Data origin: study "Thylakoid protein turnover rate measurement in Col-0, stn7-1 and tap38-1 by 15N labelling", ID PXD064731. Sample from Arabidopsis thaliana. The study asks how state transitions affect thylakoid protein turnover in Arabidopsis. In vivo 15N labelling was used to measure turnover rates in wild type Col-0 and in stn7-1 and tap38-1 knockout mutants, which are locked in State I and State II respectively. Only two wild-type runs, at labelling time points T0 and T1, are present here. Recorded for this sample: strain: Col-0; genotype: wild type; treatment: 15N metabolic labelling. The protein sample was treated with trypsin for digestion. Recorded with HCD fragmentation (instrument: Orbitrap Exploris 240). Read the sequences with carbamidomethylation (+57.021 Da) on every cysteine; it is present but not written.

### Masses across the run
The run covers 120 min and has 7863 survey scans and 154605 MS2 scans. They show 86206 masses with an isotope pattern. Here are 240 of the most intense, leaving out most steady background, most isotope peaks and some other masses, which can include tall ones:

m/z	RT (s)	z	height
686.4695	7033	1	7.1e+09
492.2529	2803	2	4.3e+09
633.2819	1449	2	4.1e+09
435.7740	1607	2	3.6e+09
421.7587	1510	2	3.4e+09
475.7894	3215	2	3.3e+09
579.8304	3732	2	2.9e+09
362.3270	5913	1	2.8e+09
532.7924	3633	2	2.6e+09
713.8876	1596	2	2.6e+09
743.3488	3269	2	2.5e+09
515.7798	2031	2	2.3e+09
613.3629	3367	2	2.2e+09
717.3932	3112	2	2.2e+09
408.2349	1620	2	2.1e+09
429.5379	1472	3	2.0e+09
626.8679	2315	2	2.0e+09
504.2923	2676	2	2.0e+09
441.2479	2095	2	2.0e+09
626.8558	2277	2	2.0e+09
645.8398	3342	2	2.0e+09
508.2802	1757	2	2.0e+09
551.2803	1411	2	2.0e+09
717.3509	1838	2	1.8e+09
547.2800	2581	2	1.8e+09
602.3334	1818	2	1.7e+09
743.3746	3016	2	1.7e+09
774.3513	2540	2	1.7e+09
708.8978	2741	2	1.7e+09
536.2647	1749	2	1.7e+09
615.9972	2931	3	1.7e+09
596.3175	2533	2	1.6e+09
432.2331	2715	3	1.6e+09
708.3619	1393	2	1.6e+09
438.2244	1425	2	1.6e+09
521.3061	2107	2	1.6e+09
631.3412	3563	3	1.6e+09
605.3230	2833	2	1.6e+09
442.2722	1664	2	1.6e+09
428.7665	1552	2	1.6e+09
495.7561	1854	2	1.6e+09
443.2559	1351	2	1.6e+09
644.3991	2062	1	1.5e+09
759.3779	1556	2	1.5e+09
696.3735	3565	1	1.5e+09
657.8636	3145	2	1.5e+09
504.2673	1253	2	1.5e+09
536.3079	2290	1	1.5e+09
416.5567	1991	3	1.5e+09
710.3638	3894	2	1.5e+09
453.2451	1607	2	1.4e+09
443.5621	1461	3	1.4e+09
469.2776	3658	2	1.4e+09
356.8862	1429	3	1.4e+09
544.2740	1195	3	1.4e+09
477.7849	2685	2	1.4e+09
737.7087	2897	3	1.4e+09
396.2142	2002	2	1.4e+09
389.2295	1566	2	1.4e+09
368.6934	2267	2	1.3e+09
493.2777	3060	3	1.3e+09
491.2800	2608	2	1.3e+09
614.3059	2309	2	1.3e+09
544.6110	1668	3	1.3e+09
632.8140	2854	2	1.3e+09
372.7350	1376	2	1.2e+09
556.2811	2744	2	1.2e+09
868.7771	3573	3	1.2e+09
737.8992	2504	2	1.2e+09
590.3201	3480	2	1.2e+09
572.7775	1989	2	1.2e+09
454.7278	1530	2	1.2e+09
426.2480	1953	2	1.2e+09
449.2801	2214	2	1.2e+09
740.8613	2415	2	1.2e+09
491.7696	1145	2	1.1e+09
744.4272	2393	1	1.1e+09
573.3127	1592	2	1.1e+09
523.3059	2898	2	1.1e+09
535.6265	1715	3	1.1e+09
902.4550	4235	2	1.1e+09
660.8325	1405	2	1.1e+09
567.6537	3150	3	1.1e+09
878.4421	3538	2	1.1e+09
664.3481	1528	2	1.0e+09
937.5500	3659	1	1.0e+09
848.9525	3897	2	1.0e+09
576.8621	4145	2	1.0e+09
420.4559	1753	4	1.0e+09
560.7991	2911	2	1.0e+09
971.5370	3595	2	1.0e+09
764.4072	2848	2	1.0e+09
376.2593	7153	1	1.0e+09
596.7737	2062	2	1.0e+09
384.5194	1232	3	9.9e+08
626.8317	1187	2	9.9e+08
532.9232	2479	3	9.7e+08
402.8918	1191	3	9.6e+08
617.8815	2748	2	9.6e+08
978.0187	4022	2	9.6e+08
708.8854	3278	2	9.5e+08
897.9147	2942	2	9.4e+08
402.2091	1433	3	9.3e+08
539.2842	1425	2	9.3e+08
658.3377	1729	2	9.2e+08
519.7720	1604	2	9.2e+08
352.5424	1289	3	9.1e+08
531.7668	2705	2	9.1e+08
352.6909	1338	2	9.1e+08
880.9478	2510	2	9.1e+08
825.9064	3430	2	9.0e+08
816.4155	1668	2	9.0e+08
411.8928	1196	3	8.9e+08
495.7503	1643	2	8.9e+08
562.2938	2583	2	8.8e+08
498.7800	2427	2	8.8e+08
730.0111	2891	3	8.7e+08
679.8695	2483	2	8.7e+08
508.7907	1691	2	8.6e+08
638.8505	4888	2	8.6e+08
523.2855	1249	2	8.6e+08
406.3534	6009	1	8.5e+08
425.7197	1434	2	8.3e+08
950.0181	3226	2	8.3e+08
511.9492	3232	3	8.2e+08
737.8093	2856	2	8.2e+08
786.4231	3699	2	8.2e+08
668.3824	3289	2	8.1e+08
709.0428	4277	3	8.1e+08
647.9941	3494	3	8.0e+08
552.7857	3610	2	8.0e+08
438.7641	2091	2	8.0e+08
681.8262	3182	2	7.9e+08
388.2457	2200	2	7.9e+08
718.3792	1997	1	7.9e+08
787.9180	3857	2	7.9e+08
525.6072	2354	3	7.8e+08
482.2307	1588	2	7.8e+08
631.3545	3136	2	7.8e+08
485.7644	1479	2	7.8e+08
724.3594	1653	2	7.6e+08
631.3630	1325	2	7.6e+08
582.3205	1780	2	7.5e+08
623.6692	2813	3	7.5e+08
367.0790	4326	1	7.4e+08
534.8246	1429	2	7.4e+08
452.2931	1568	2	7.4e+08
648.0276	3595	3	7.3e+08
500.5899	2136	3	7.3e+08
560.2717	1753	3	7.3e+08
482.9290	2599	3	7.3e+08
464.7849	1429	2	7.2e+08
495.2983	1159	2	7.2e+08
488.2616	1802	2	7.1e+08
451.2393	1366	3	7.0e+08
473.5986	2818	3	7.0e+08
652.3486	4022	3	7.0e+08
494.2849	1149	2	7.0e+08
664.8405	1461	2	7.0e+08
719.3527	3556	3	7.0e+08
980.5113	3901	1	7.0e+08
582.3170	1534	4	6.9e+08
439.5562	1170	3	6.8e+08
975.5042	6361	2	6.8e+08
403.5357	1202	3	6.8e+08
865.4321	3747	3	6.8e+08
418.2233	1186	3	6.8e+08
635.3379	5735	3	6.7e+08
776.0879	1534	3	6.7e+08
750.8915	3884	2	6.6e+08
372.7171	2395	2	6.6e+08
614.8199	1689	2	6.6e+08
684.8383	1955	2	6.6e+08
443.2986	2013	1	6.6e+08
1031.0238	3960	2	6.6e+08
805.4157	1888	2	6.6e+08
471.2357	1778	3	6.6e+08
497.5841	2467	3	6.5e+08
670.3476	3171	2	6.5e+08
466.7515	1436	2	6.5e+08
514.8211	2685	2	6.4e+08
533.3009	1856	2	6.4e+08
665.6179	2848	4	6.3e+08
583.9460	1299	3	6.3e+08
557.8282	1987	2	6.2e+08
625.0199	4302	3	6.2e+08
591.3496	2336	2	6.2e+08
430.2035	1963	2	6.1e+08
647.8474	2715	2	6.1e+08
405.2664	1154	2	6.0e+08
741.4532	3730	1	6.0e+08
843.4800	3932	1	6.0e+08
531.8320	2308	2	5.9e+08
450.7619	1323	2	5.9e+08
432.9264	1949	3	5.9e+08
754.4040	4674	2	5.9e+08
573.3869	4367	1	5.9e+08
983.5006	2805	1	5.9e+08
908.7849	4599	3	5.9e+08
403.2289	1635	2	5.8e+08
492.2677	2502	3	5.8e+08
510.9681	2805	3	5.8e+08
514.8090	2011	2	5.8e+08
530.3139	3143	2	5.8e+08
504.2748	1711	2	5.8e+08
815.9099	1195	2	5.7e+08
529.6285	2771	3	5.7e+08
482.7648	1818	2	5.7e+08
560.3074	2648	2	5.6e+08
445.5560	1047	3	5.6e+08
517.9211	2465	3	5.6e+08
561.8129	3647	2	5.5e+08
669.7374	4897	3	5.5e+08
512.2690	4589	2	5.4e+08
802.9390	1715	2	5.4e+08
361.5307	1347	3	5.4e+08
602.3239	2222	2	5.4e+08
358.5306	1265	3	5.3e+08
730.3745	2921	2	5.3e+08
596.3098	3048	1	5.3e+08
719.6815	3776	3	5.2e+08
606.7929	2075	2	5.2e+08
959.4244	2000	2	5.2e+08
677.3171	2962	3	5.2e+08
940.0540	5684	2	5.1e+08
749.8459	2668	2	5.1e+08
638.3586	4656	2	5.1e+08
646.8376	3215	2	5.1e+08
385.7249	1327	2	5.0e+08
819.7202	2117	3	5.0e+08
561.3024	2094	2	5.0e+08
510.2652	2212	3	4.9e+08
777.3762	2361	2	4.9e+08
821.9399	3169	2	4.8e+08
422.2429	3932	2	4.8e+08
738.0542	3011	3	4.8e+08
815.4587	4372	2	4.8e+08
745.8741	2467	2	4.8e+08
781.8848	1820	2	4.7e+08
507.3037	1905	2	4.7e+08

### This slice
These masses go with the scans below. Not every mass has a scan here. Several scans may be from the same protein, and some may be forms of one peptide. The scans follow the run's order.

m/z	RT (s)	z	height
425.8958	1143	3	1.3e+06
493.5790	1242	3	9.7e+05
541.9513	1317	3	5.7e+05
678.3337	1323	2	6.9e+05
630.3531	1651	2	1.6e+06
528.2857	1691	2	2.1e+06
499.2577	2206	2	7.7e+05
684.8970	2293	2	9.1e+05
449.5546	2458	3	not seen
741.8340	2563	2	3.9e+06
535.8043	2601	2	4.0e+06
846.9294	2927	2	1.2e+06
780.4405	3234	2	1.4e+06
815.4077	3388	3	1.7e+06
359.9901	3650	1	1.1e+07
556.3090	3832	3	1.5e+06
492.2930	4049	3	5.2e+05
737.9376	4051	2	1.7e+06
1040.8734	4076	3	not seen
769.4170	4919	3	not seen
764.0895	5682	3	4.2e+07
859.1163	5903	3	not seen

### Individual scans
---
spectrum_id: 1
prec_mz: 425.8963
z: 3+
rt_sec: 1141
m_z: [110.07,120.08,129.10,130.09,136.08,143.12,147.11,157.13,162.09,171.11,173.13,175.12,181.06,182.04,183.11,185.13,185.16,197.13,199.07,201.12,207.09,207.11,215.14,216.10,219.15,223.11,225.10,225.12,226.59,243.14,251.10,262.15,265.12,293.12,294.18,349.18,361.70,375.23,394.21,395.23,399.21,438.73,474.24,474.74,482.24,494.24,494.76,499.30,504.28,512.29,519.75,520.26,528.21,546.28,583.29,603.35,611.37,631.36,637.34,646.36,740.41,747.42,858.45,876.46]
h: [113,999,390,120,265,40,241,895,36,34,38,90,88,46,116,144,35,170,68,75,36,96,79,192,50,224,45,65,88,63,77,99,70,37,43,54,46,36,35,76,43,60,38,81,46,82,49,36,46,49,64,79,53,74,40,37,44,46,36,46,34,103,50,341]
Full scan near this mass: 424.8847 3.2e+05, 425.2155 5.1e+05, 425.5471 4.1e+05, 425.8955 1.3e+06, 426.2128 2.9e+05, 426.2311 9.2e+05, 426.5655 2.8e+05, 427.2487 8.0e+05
Ranking:
1) AISQGSTHVTFK - 0.99
Source protein: Nuclear pore complex protein GP210 (GB210, F4KHD8)
Annotation: 147.11 y1; 294.18 y2; 395.23 y3; 631.36 y5; 876.46 y8; 438.73 y8++; 546.28 y10++; 185.13 b2; 129.10 y1-H2O; 130.09 y1-NH3; 858.45 y8-H2O; 157.13 a2; 173.13 IS-CO internal; 183.11 IS-H2O internal; 201.12 IS internal; 216.10 SQ internal; 110.07 immonium H; 120.08 immonium F

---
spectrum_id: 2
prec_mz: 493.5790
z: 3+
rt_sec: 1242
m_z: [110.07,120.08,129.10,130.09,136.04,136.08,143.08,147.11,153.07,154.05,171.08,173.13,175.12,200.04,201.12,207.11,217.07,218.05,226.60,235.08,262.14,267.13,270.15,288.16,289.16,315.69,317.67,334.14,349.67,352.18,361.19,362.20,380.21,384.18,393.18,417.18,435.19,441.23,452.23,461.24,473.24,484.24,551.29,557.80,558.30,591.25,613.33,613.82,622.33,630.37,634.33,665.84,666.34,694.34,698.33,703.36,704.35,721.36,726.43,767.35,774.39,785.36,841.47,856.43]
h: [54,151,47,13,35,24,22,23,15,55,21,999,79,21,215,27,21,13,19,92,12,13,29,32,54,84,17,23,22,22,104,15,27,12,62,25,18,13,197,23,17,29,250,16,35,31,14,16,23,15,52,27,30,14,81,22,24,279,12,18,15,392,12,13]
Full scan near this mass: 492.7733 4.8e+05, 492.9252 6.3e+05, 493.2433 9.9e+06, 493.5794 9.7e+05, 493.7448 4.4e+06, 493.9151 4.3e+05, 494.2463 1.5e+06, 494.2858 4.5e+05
Ranking:
1) RDDFGIAGHAQYK selected as M+1 - 0.40
2) ISTNGDGLNESMIK - 0.10
Source protein: Nuclear pore complex protein GP210 (GB210, F4KHD8), if the peptide is right
Annotation, taking the likeliest candidate: 147.11 y1; 703.36 y6; 352.18 y6++; 774.39 y7; 591.25 b5; 704.35 b6; 129.10 y1-H2O; 130.09 y1-NH3; 110.07 immonium H; 120.08 immonium F; 136.08 immonium Y

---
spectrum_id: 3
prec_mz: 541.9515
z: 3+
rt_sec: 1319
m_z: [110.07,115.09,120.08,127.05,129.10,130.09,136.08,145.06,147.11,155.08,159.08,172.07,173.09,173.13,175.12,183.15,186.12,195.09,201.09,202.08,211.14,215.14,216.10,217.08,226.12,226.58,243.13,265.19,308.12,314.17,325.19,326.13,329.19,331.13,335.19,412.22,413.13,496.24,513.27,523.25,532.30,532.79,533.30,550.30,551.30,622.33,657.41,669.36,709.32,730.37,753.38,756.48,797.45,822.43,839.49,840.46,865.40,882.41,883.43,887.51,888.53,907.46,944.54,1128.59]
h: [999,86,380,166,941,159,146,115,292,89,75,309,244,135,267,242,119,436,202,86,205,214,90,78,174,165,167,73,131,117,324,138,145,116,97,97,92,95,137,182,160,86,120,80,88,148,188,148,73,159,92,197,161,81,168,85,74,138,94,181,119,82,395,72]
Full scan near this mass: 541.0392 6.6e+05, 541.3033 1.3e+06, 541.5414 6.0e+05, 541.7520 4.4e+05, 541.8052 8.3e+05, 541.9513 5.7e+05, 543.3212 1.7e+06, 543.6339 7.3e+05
Ranking:
1) GNVPQAVDLPSPHHR - 0.90
Source protein: Nuclear pore complex protein GP210 (GB210, F4KHD8)
Annotation: 175.12 y1; 730.37 y6; 1128.59 y10; 172.07 b2; 110.07 immonium H

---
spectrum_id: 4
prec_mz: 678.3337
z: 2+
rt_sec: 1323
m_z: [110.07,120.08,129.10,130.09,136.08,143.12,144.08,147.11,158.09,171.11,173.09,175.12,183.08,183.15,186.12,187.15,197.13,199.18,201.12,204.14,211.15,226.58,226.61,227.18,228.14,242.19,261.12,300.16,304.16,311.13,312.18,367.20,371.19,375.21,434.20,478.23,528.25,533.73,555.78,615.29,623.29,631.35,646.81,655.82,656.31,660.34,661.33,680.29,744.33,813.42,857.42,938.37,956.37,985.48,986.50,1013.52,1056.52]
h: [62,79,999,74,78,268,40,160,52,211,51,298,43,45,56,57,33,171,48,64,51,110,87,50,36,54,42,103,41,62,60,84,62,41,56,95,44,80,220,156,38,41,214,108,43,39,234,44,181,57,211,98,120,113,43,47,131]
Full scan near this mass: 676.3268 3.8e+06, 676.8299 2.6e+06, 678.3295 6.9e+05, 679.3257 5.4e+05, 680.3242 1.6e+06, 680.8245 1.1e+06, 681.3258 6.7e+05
Ranking:
1) GLEAQLESSEHR - 0.99
Source protein: COP1-interactive protein 1 (CIP1, F4JZY1)
Annotation: 175.12 y1; 312.18 y2; 528.25 y4; 615.29 y5; 744.33 y6; 857.42 y7; 985.48 y8; 1056.52 y9; 171.11 b2; 300.16 b3; 371.19 b4; 158.09 y1-NH3; 143.12 a2; 110.07 immonium H

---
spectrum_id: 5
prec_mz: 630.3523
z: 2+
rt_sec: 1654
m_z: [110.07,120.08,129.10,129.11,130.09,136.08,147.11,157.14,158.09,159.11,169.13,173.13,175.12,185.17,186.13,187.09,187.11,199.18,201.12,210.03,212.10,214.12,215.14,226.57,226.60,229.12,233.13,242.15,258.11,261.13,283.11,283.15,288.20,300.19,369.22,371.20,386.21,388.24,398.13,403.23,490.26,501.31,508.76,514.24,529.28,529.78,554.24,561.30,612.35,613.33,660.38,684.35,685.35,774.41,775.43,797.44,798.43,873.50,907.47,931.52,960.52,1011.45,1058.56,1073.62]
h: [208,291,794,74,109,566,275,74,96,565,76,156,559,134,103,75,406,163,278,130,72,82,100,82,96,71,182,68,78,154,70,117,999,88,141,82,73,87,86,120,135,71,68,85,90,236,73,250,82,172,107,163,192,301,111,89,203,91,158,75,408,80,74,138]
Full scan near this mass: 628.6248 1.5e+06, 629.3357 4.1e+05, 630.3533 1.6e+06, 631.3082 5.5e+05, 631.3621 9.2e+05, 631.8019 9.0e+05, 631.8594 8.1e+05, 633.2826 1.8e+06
Ranking:
1) SVISVNVASGQAK - 0.99
Source protein: Nuclear pore complex protein GP210 (GB210, F4KHD8)
Annotation: 147.11 y1; 403.23 y4; 490.26 y5; 561.30 y6; 660.38 y7; 774.41 y8; 873.50 y9; 960.52 y10; 1073.62 y11; 187.11 b2; 300.19 b3; 129.10 y1-H2O; 130.09 y1-NH3; 201.12 y2-NH3; 386.21 y4-NH3; 369.22 b4-H2O; 159.11 a2

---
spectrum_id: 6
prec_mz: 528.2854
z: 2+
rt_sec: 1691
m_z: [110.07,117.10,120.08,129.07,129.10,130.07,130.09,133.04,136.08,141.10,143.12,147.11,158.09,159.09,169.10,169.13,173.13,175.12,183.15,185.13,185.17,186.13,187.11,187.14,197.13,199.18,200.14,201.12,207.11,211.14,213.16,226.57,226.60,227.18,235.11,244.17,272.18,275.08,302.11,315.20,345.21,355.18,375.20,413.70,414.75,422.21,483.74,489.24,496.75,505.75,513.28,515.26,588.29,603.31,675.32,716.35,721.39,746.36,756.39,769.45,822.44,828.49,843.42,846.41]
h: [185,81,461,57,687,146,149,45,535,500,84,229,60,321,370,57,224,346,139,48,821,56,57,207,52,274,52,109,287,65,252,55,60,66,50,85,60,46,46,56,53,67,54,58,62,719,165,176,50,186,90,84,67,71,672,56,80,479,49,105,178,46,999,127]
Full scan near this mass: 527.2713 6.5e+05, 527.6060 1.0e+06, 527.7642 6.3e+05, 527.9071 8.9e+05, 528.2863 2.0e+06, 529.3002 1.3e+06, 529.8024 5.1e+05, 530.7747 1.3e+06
Ranking:
1) IVPAWNAER - 0.99
Source protein: Alpha/beta-Hydrolases superfamily protein (At3g10840, A4IJ41)
Annotation: 175.12 y1; 375.20 y3; 489.24 y4; 675.32 y5; 746.36 y6; 843.42 y7; 422.21 y7++; 213.16 b2; 158.09 y1-NH3; 413.70 y7-NH3++; 185.17 a2; 141.10 PA-CO internal; 169.10 PA internal; 169.13 VP-CO internal; 197.13 VP internal; 355.18 PAW internal; 159.09 immonium W

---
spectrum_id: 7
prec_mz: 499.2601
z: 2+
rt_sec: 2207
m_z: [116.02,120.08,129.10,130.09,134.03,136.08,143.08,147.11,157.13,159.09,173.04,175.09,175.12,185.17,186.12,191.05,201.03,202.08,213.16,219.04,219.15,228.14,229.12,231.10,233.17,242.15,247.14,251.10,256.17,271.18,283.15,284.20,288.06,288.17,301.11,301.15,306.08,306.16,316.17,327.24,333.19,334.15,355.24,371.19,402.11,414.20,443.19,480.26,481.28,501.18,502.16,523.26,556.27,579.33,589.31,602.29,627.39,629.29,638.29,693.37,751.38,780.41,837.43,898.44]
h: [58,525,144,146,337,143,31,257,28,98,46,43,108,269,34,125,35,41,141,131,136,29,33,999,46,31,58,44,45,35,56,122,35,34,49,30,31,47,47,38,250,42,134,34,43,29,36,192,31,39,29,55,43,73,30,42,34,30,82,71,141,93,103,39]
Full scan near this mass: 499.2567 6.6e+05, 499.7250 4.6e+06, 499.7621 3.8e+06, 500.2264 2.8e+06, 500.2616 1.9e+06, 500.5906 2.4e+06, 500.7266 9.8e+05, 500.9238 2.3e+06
Ranking:
1) VFIDNFSR - 0.99
Source protein: Nuclear pore complex protein GP210 (GB210, F4KHD8)
Annotation: 175.12 y1; 523.26 y4; 638.29 y5; 751.38 y6; 898.44 y7; 247.14 b2; 589.31 b5; 219.15 a2; 120.08 immonium F

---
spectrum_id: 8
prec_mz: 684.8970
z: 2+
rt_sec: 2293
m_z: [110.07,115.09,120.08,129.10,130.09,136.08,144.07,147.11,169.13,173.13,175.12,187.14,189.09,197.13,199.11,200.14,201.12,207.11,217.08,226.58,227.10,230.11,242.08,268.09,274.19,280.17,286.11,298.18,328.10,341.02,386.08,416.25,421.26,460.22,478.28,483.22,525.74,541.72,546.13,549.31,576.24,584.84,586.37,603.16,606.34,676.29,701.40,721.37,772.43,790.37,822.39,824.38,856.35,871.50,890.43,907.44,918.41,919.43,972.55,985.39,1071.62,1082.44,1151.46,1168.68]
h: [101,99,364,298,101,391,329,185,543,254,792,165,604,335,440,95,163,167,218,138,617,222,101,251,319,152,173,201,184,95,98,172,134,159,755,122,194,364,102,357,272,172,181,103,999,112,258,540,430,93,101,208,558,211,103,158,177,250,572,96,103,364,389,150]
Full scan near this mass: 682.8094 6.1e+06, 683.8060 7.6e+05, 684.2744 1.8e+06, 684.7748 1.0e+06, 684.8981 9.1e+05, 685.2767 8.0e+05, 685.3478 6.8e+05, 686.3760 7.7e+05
Ranking:
1) VTPVTVAN(deam)GQIIR - 0.98
Source protein: Nuclear pore complex protein GP210 (GB210, F4KHD8)
Annotation: 175.12 y1; 586.37 y5; 701.40 y6; 772.43 y7; 871.50 y8; 972.55 y9; 1071.62 y10; 1168.68 y11; 584.84 y11++; 201.12 b2; 298.18 b3; 280.17 b3-H2O; 173.13 a2

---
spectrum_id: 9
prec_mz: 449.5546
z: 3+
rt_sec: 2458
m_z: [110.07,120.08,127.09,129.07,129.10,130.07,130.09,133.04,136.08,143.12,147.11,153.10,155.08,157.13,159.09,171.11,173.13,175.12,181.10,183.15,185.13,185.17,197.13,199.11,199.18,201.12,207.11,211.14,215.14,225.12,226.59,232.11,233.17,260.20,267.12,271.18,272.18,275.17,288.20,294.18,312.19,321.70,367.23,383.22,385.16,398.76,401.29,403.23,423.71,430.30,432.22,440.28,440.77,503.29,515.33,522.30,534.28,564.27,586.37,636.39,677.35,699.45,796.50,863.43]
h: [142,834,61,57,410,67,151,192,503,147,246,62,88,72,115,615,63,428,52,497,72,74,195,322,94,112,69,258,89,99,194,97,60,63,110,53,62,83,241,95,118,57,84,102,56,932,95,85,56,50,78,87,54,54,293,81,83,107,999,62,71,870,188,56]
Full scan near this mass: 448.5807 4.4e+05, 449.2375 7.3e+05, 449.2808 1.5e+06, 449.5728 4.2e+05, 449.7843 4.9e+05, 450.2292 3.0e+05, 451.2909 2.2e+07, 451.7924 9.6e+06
Ranking:
1) (pyro)-QLCVWIDHHR - 0.90
Source protein: COP1-interactive protein 1 (CIP1, F4JZY1)
Annotation: 175.12 y1; 564.27 y4; 677.35 y5; 863.43 y6; 432.22 y6++; 225.12 b2; 385.16 b3; 423.71 y6-NH3++; 207.11 b2-H2O; 197.13 a2; 110.07 immonium H; 133.04 immonium C(cam); 159.09 immonium W

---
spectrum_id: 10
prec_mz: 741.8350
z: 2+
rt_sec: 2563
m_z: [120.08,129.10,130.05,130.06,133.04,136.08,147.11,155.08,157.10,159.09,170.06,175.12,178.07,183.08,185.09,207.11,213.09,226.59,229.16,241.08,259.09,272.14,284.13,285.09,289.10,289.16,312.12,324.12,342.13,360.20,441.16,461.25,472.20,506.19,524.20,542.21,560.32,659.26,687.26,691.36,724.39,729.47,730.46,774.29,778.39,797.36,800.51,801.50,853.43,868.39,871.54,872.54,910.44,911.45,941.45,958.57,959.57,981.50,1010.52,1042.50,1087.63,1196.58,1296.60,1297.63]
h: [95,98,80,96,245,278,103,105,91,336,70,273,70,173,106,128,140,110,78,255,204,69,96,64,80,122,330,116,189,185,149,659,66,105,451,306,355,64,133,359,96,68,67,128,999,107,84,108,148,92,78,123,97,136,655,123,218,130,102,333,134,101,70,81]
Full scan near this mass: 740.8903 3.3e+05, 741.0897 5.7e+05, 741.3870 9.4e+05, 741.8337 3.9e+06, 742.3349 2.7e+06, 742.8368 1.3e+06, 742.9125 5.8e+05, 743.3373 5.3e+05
Ranking:
1) WDDNVEFTETVK - 0.90
Source protein: Nuclear pore complex protein GP210 (GB210, F4KHD8)
Annotation: 147.11 y1; 724.39 y6; 853.43 y7; 1296.60 y11; 129.10 y1-H2O; 229.16 y2-NH3; 120.08 immonium F; 159.09 immonium W

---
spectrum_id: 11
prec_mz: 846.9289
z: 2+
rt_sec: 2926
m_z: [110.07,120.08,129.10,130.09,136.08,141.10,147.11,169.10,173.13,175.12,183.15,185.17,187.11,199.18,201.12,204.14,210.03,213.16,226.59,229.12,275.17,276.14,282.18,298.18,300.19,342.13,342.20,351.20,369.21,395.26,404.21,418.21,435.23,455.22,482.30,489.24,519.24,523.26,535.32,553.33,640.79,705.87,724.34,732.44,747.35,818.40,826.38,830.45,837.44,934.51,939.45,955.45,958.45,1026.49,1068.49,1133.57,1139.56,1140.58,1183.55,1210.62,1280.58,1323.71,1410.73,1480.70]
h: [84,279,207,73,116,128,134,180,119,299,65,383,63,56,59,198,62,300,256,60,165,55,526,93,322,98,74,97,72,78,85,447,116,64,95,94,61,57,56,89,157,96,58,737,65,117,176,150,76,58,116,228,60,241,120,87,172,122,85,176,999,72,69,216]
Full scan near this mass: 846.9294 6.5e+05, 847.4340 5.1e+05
Ranking:
1) IVSLPDELSSEYGQR - 0.99
Source protein: Nuclear pore complex protein GP210 (GB210, F4KHD8)
Annotation: 175.12 y1; 523.26 y4; 826.38 y7; 939.45 y8; 1280.58 y11; 640.79 y11++; 1480.70 y13; 213.16 b2; 300.19 b3; 282.18 b3-H2O; 395.26 b4-H2O; 185.17 a2; 298.18 SLP internal; 342.13 PDE internal; 455.22 LPDE internal; 136.08 immonium Y

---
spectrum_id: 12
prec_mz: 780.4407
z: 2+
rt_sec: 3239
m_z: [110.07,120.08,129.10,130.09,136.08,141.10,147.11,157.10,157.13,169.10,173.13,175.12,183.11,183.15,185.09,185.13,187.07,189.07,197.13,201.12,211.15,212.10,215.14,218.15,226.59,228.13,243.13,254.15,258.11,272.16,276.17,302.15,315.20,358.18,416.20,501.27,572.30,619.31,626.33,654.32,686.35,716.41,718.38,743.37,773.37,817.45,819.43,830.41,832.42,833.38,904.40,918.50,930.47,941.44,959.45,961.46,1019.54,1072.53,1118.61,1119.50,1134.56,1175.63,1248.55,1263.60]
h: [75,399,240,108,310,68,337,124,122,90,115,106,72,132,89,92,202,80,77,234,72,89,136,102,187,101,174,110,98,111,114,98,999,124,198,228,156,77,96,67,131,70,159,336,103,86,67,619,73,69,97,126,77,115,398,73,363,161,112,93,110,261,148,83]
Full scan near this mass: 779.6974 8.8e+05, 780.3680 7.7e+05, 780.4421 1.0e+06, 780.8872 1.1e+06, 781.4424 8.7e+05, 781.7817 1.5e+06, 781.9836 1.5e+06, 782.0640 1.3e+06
Ranking:
1) ALSLGVTTVVVEDTR - 0.99
Source protein: Nuclear pore complex protein GP210 (GB210, F4KHD8)
Annotation: 175.12 y1; 276.17 y2; 619.31 y5; 718.38 y6; 817.45 y7; 918.50 y8; 1019.54 y9; 1118.61 y10; 1175.63 y11; 185.13 b2; 272.16 b3; 501.27 y9-H2O++; 254.15 b3-H2O; 157.13 a2
Further peaks fit a co-eluting peptide: MGINPIM(ox)M(ox)SAGELESGNAGEPAK (3+), giving 147.11 y1; 189.07 b2; 218.15 y2; 302.15 b3; 315.20 y3; 416.20 b4; 572.30 y6; 626.33 b6; 686.35 y7; 743.37 y8; 830.41 y9; 959.45 y10; 1072.53 y11

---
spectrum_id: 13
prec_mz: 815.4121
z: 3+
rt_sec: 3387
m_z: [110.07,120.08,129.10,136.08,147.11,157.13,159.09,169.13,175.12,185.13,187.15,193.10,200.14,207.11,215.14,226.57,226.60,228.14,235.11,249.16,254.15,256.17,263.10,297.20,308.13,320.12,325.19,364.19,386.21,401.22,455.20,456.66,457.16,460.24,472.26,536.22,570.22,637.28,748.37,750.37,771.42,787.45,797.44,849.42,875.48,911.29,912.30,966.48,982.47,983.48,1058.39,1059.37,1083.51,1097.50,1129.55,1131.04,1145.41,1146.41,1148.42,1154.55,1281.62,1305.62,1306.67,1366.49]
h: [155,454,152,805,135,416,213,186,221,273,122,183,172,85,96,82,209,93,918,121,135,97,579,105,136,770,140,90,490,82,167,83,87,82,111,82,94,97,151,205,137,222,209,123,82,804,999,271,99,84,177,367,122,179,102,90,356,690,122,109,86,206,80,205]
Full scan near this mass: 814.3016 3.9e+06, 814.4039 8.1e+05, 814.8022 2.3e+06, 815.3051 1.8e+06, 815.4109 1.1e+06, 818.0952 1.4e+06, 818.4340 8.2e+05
Ranking:
1) AILVGHSAGCPVALDAYFEAPER selected as M+1 - 0.90
Source protein: Alpha/beta-Hydrolases superfamily protein (At3g10840, A4IJ41)
Annotation: 175.12 y1; 401.22 y3; 472.26 y4; 748.37 y6; 982.47 y8; 1097.50 y9; 1281.62 y11; 185.13 b2; 966.48 b10; 157.13 a2; 110.07 immonium H; 120.08 immonium F; 136.08 immonium Y

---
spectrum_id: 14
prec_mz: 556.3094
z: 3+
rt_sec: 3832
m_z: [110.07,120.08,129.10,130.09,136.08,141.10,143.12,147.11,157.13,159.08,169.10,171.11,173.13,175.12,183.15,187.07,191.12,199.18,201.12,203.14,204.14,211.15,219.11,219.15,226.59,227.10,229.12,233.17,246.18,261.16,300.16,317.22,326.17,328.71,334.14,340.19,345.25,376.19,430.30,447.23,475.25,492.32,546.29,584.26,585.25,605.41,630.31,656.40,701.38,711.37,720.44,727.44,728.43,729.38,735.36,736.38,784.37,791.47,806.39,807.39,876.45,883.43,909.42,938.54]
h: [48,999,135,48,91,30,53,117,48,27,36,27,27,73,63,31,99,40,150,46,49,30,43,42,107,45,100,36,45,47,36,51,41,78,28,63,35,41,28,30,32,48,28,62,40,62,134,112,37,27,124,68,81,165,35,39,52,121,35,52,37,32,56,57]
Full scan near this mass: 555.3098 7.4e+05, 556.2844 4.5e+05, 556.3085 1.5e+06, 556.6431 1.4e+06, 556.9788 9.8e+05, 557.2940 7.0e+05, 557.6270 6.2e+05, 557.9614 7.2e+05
Ranking:
1) KLEDSGVFADLFVVK - 0.99
Source protein: Nuclear pore complex protein GP210 (GB210, F4KHD8)
Annotation: 147.11 y1; 246.18 y2; 345.25 y3; 173.13 y3++; 492.32 y4; 605.41 y5; 720.44 y6; 791.47 y7; 938.54 y8; 630.31 b6; 729.38 b7; 876.45 b8; 711.37 b13++; 129.10 y1-H2O; 130.09 y1-NH3; 701.38 a7; 159.08 AD-CO internal; 187.07 AD internal; 191.12 FA-CO internal; 201.12 DL-CO internal; 219.11 FA internal; 229.12 DL internal; 233.17 LF-CO internal; 261.16 LF internal; 300.16 ADL internal; 334.14 FAD internal; 376.19 DLF internal; 447.23 FADL internal; 475.25 DLFV internal; 120.08 immonium F

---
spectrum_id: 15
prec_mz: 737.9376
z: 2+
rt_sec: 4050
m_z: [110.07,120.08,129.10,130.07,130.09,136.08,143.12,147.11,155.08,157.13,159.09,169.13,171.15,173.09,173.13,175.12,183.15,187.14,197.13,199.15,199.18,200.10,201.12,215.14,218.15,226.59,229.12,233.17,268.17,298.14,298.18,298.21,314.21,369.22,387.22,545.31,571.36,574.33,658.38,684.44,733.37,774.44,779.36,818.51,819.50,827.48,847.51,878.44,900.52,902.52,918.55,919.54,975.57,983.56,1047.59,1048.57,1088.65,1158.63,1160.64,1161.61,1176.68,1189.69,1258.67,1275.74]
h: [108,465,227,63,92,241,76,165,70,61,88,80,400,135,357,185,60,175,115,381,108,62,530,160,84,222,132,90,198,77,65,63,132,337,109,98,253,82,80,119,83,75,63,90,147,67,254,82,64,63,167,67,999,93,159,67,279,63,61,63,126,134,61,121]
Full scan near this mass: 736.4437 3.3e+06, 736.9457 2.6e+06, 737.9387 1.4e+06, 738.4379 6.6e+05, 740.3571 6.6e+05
Ranking:
1) ATLTIGAYLPLSVR - 0.99
Source protein: Nuclear pore complex protein GP210 (GB210, F4KHD8)
Annotation: 175.12 y1; 571.36 y5; 684.44 y6; 847.51 y7; 918.55 y8; 975.57 y9; 1088.65 y10; 1189.69 y11; 173.09 b2; 387.22 b4; 155.08 b2-H2O; 268.17 b3-H2O; 369.22 b4-H2O; 983.56 b10-H2O; 298.18 PLS internal; 136.08 immonium Y

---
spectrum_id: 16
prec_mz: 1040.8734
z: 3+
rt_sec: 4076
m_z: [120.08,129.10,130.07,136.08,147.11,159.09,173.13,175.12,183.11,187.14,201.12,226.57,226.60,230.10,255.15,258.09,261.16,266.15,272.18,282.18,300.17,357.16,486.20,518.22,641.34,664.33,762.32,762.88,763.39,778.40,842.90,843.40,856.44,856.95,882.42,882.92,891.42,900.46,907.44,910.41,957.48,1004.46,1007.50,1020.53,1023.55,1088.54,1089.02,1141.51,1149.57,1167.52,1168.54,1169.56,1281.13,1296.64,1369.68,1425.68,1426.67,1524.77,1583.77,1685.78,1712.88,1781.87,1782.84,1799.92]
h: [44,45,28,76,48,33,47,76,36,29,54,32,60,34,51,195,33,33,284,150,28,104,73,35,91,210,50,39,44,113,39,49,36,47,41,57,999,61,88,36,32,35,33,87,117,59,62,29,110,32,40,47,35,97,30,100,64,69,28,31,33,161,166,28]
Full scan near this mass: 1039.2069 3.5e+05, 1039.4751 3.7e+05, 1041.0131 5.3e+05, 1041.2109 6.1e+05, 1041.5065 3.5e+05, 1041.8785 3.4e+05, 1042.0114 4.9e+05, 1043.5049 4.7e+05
Ranking:
1) VTVLFGNTIYVDSPGETLTNVHVPAEGYK - 0.90
Source protein: Nuclear pore complex protein GP210 (GB210, F4KHD8)
Annotation: 147.11 y1; 664.33 y6; 763.39 y7; 900.46 y8; 856.44 y16++; 957.48 y18++; 1088.54 y20++; 1281.13 y24++; 201.12 b2; 129.10 y1-H2O; 1781.87 y17-NH3; 183.11 b2-H2O; 282.18 b3-H2O; 173.13 a2; 261.16 LF internal; 120.08 immonium F; 136.08 immonium Y; 856.95 y16++ isotope

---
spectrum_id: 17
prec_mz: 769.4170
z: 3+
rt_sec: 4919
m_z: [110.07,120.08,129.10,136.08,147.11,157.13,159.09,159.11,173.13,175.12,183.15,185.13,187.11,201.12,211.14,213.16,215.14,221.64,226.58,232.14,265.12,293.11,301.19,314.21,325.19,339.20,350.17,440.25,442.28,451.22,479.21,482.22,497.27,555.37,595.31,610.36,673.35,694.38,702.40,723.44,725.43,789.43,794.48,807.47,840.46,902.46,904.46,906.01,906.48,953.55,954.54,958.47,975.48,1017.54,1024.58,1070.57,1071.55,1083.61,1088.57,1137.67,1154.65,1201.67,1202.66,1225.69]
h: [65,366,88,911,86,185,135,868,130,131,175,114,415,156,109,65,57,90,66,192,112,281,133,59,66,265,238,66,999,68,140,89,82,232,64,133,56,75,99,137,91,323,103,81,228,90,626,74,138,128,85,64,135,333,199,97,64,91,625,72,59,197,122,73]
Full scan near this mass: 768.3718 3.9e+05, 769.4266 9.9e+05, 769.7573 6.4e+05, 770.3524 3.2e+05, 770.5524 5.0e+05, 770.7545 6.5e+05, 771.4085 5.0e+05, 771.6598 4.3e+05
Ranking:
1) SLALALYGDISLTQITGM(ox)PLGR - 0.90
Source protein: ATP-dependent DNA helicase homolog RECG1, chloroplastic/mitochondrial (RECG1, F4INA9)
Annotation: 175.12 y1; 232.14 y2; 442.28 y4; 221.64 y4++; 1202.66 y11; 201.12 b2; 1071.55 y10-H2O; 1225.69 y12-CH4SO; 173.13 a2; 314.21 ISL internal; 136.08 immonium Y

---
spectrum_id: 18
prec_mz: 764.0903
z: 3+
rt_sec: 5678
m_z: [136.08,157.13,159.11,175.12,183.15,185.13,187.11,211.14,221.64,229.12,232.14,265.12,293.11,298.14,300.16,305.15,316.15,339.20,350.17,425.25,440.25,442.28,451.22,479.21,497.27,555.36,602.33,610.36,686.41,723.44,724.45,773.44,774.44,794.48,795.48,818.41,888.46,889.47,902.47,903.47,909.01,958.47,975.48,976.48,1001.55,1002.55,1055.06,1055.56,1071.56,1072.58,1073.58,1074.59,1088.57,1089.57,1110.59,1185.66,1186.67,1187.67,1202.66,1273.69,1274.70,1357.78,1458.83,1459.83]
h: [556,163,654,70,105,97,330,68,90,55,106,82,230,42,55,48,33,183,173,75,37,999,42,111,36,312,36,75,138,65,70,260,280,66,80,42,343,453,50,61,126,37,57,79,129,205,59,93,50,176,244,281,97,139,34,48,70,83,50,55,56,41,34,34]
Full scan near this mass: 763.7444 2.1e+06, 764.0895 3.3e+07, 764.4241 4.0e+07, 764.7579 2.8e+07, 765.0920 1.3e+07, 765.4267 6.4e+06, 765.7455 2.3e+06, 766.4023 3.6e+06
Compared with scan 17, the neutral mass is about 15.98 Da lighter. Shared peaks include that scan's y1, y2, y4 and y4++. Shifted by that mass: that scan's y11 to 1186.67.
Ranking:
1) SLALALYGDISLTQITGMPLGR - 0.65
Source protein: ATP-dependent DNA helicase homolog RECG1, chloroplastic/mitochondrial (RECG1, F4INA9), if the peptide is right
Annotation: 175.12 y1; 232.14 y2; 442.28 y4; 221.64 y4++; 1073.58 y10; 1186.67 y11; 1273.69 y12; 425.25 y4-NH3; 1001.55 y19-NH3++; 298.14 DIS-H2O internal; 316.15 DIS internal; 136.08 immonium Y; 1074.59 y10 isotope; 1187.67 y11 isotope; 1274.70 y12 isotope

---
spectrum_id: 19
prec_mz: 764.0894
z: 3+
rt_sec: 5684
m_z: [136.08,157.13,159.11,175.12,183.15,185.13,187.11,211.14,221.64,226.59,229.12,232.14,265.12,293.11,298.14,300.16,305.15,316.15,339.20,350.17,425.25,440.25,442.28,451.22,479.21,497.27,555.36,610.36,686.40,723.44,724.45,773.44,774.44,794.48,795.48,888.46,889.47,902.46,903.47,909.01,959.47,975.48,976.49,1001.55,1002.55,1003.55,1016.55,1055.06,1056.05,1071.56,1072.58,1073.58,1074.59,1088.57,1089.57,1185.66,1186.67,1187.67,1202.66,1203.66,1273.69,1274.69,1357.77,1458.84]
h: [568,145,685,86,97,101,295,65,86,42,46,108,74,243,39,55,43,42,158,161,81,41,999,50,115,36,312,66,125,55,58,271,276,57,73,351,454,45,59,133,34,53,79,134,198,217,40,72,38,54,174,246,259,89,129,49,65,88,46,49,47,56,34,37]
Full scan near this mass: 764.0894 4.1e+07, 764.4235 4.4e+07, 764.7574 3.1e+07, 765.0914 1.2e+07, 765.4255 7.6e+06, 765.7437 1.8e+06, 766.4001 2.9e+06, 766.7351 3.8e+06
Compared with scan 17, this peptide measures about 15.98 Da lighter. Shared peaks include scan 17's y1, y2, y4 and y4++. Shifted by that mass: scan 17's y11 to 1186.67.
Ranking:
1) SLALALYGDISLTQITGMPLGR - 0.90
Source protein: ATP-dependent DNA helicase homolog RECG1, chloroplastic/mitochondrial (RECG1, F4INA9)
Annotation: 175.12 y1; 232.14 y2; 442.28 y4; 221.64 y4++; 1073.58 y10; 1186.67 y11; 1273.69 y12; 425.25 y4-NH3; 1001.55 y19-NH3++; 298.14 DIS-H2O internal; 316.15 DIS internal; 136.08 immonium Y; 1074.59 y10 isotope; 1187.67 y11 isotope; 1274.69 y12 isotope

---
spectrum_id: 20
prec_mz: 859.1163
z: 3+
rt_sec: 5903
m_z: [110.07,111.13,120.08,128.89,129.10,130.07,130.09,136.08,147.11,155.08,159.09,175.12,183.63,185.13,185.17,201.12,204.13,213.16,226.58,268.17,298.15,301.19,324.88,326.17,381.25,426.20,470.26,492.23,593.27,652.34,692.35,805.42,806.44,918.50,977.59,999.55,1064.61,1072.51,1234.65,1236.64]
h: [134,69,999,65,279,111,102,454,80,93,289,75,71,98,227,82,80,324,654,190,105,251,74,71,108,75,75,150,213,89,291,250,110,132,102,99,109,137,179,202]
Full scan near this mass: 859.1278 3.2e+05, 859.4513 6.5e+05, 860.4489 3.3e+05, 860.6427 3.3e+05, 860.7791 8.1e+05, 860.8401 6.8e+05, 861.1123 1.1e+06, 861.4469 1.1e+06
Ranking:
1) VLLPWTPAVYQEMELIVTGGCAK - 0.90
Source protein: Nuclear pore complex protein GP210 (GB210, F4KHD8)
Annotation: 147.11 y1; 492.23 y5; 593.27 y6; 692.35 y7; 805.42 y8; 918.50 y9; 213.16 b2; 977.59 b9; 129.10 y1-H2O; 130.09 y1-NH3; 201.12 y2-NH3; 185.17 a2; 268.17 PAV internal; 136.08 immonium Y; 159.09 immonium W

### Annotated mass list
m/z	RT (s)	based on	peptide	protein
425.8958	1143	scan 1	AISQGSTHVTFK	GB210
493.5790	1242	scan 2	RDDFGIAGHAQYK selected as M+1 (only a guess)	GB210, if the peptide is right
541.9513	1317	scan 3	GNVPQAVDLPSPHHR	GB210
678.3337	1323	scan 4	GLEAQLESSEHR	CIP1
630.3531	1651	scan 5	SVISVNVASGQAK	GB210
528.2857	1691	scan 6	IVPAWNAER	Alpha/beta-Hydrolases superfamily protein (A4IJ41)
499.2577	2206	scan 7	VFIDNFSR	GB210
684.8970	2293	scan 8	VTPVTVAN(deam)GQIIR	GB210
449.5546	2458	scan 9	(pyro)-QLCVWIDHHR	CIP1
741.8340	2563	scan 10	WDDNVEFTETVK	GB210
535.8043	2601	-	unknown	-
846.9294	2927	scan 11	IVSLPDELSSEYGQR	GB210
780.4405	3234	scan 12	ALSLGVTTVVVEDTR	GB210
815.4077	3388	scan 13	AILVGHSAGCPVALDAYFEAPER selected as M+1	Alpha/beta-Hydrolases superfamily protein (A4IJ41)
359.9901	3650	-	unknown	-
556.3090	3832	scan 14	KLEDSGVFADLFVVK	GB210
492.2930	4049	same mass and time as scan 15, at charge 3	ATLTIGAYLPLSVR	GB210
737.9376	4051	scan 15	ATLTIGAYLPLSVR	GB210
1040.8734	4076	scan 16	VTVLFGNTIYVDSPGETLTNVHVPAEGYK	GB210
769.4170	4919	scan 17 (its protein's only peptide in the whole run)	SLALALYGDISLTQITGM(ox)PLGR	RECG1 (rests on one peptide)
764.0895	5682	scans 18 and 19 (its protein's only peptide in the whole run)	SLALALYGDISLTQITGMPLGR	RECG1 (rests on one peptide)
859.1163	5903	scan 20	VLLPWTPAVYQEMELIVTGGCAK	GB210

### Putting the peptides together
- Scans 1, 3, 5, 7, 8, 10, 11, 12, 14, 15, 16 and 20: 12 peptides of Nuclear pore complex protein GP210 (GB210, F4KHD8). These scans cover residues 113-120, 198-212, 270-284, 304-318, 406-420, 477-499, 667-680, 726-737, 836-848, 1570-1594 and 1604-1632 of its 1923 residues. Scan 2 may belong here too.
- Scans 4 and 9: 2 peptides of COP1-interactive protein 1 (CIP1, F4JZY1). These scans cover residues 946-957 and 1551-1560 of its 1586 residues.
- Scans 6 and 13: 2 peptides of Alpha/beta-Hydrolases superfamily protein (At3g10840, A4IJ41). These scans cover residues 213-235 and 401-409 of its 466 residues.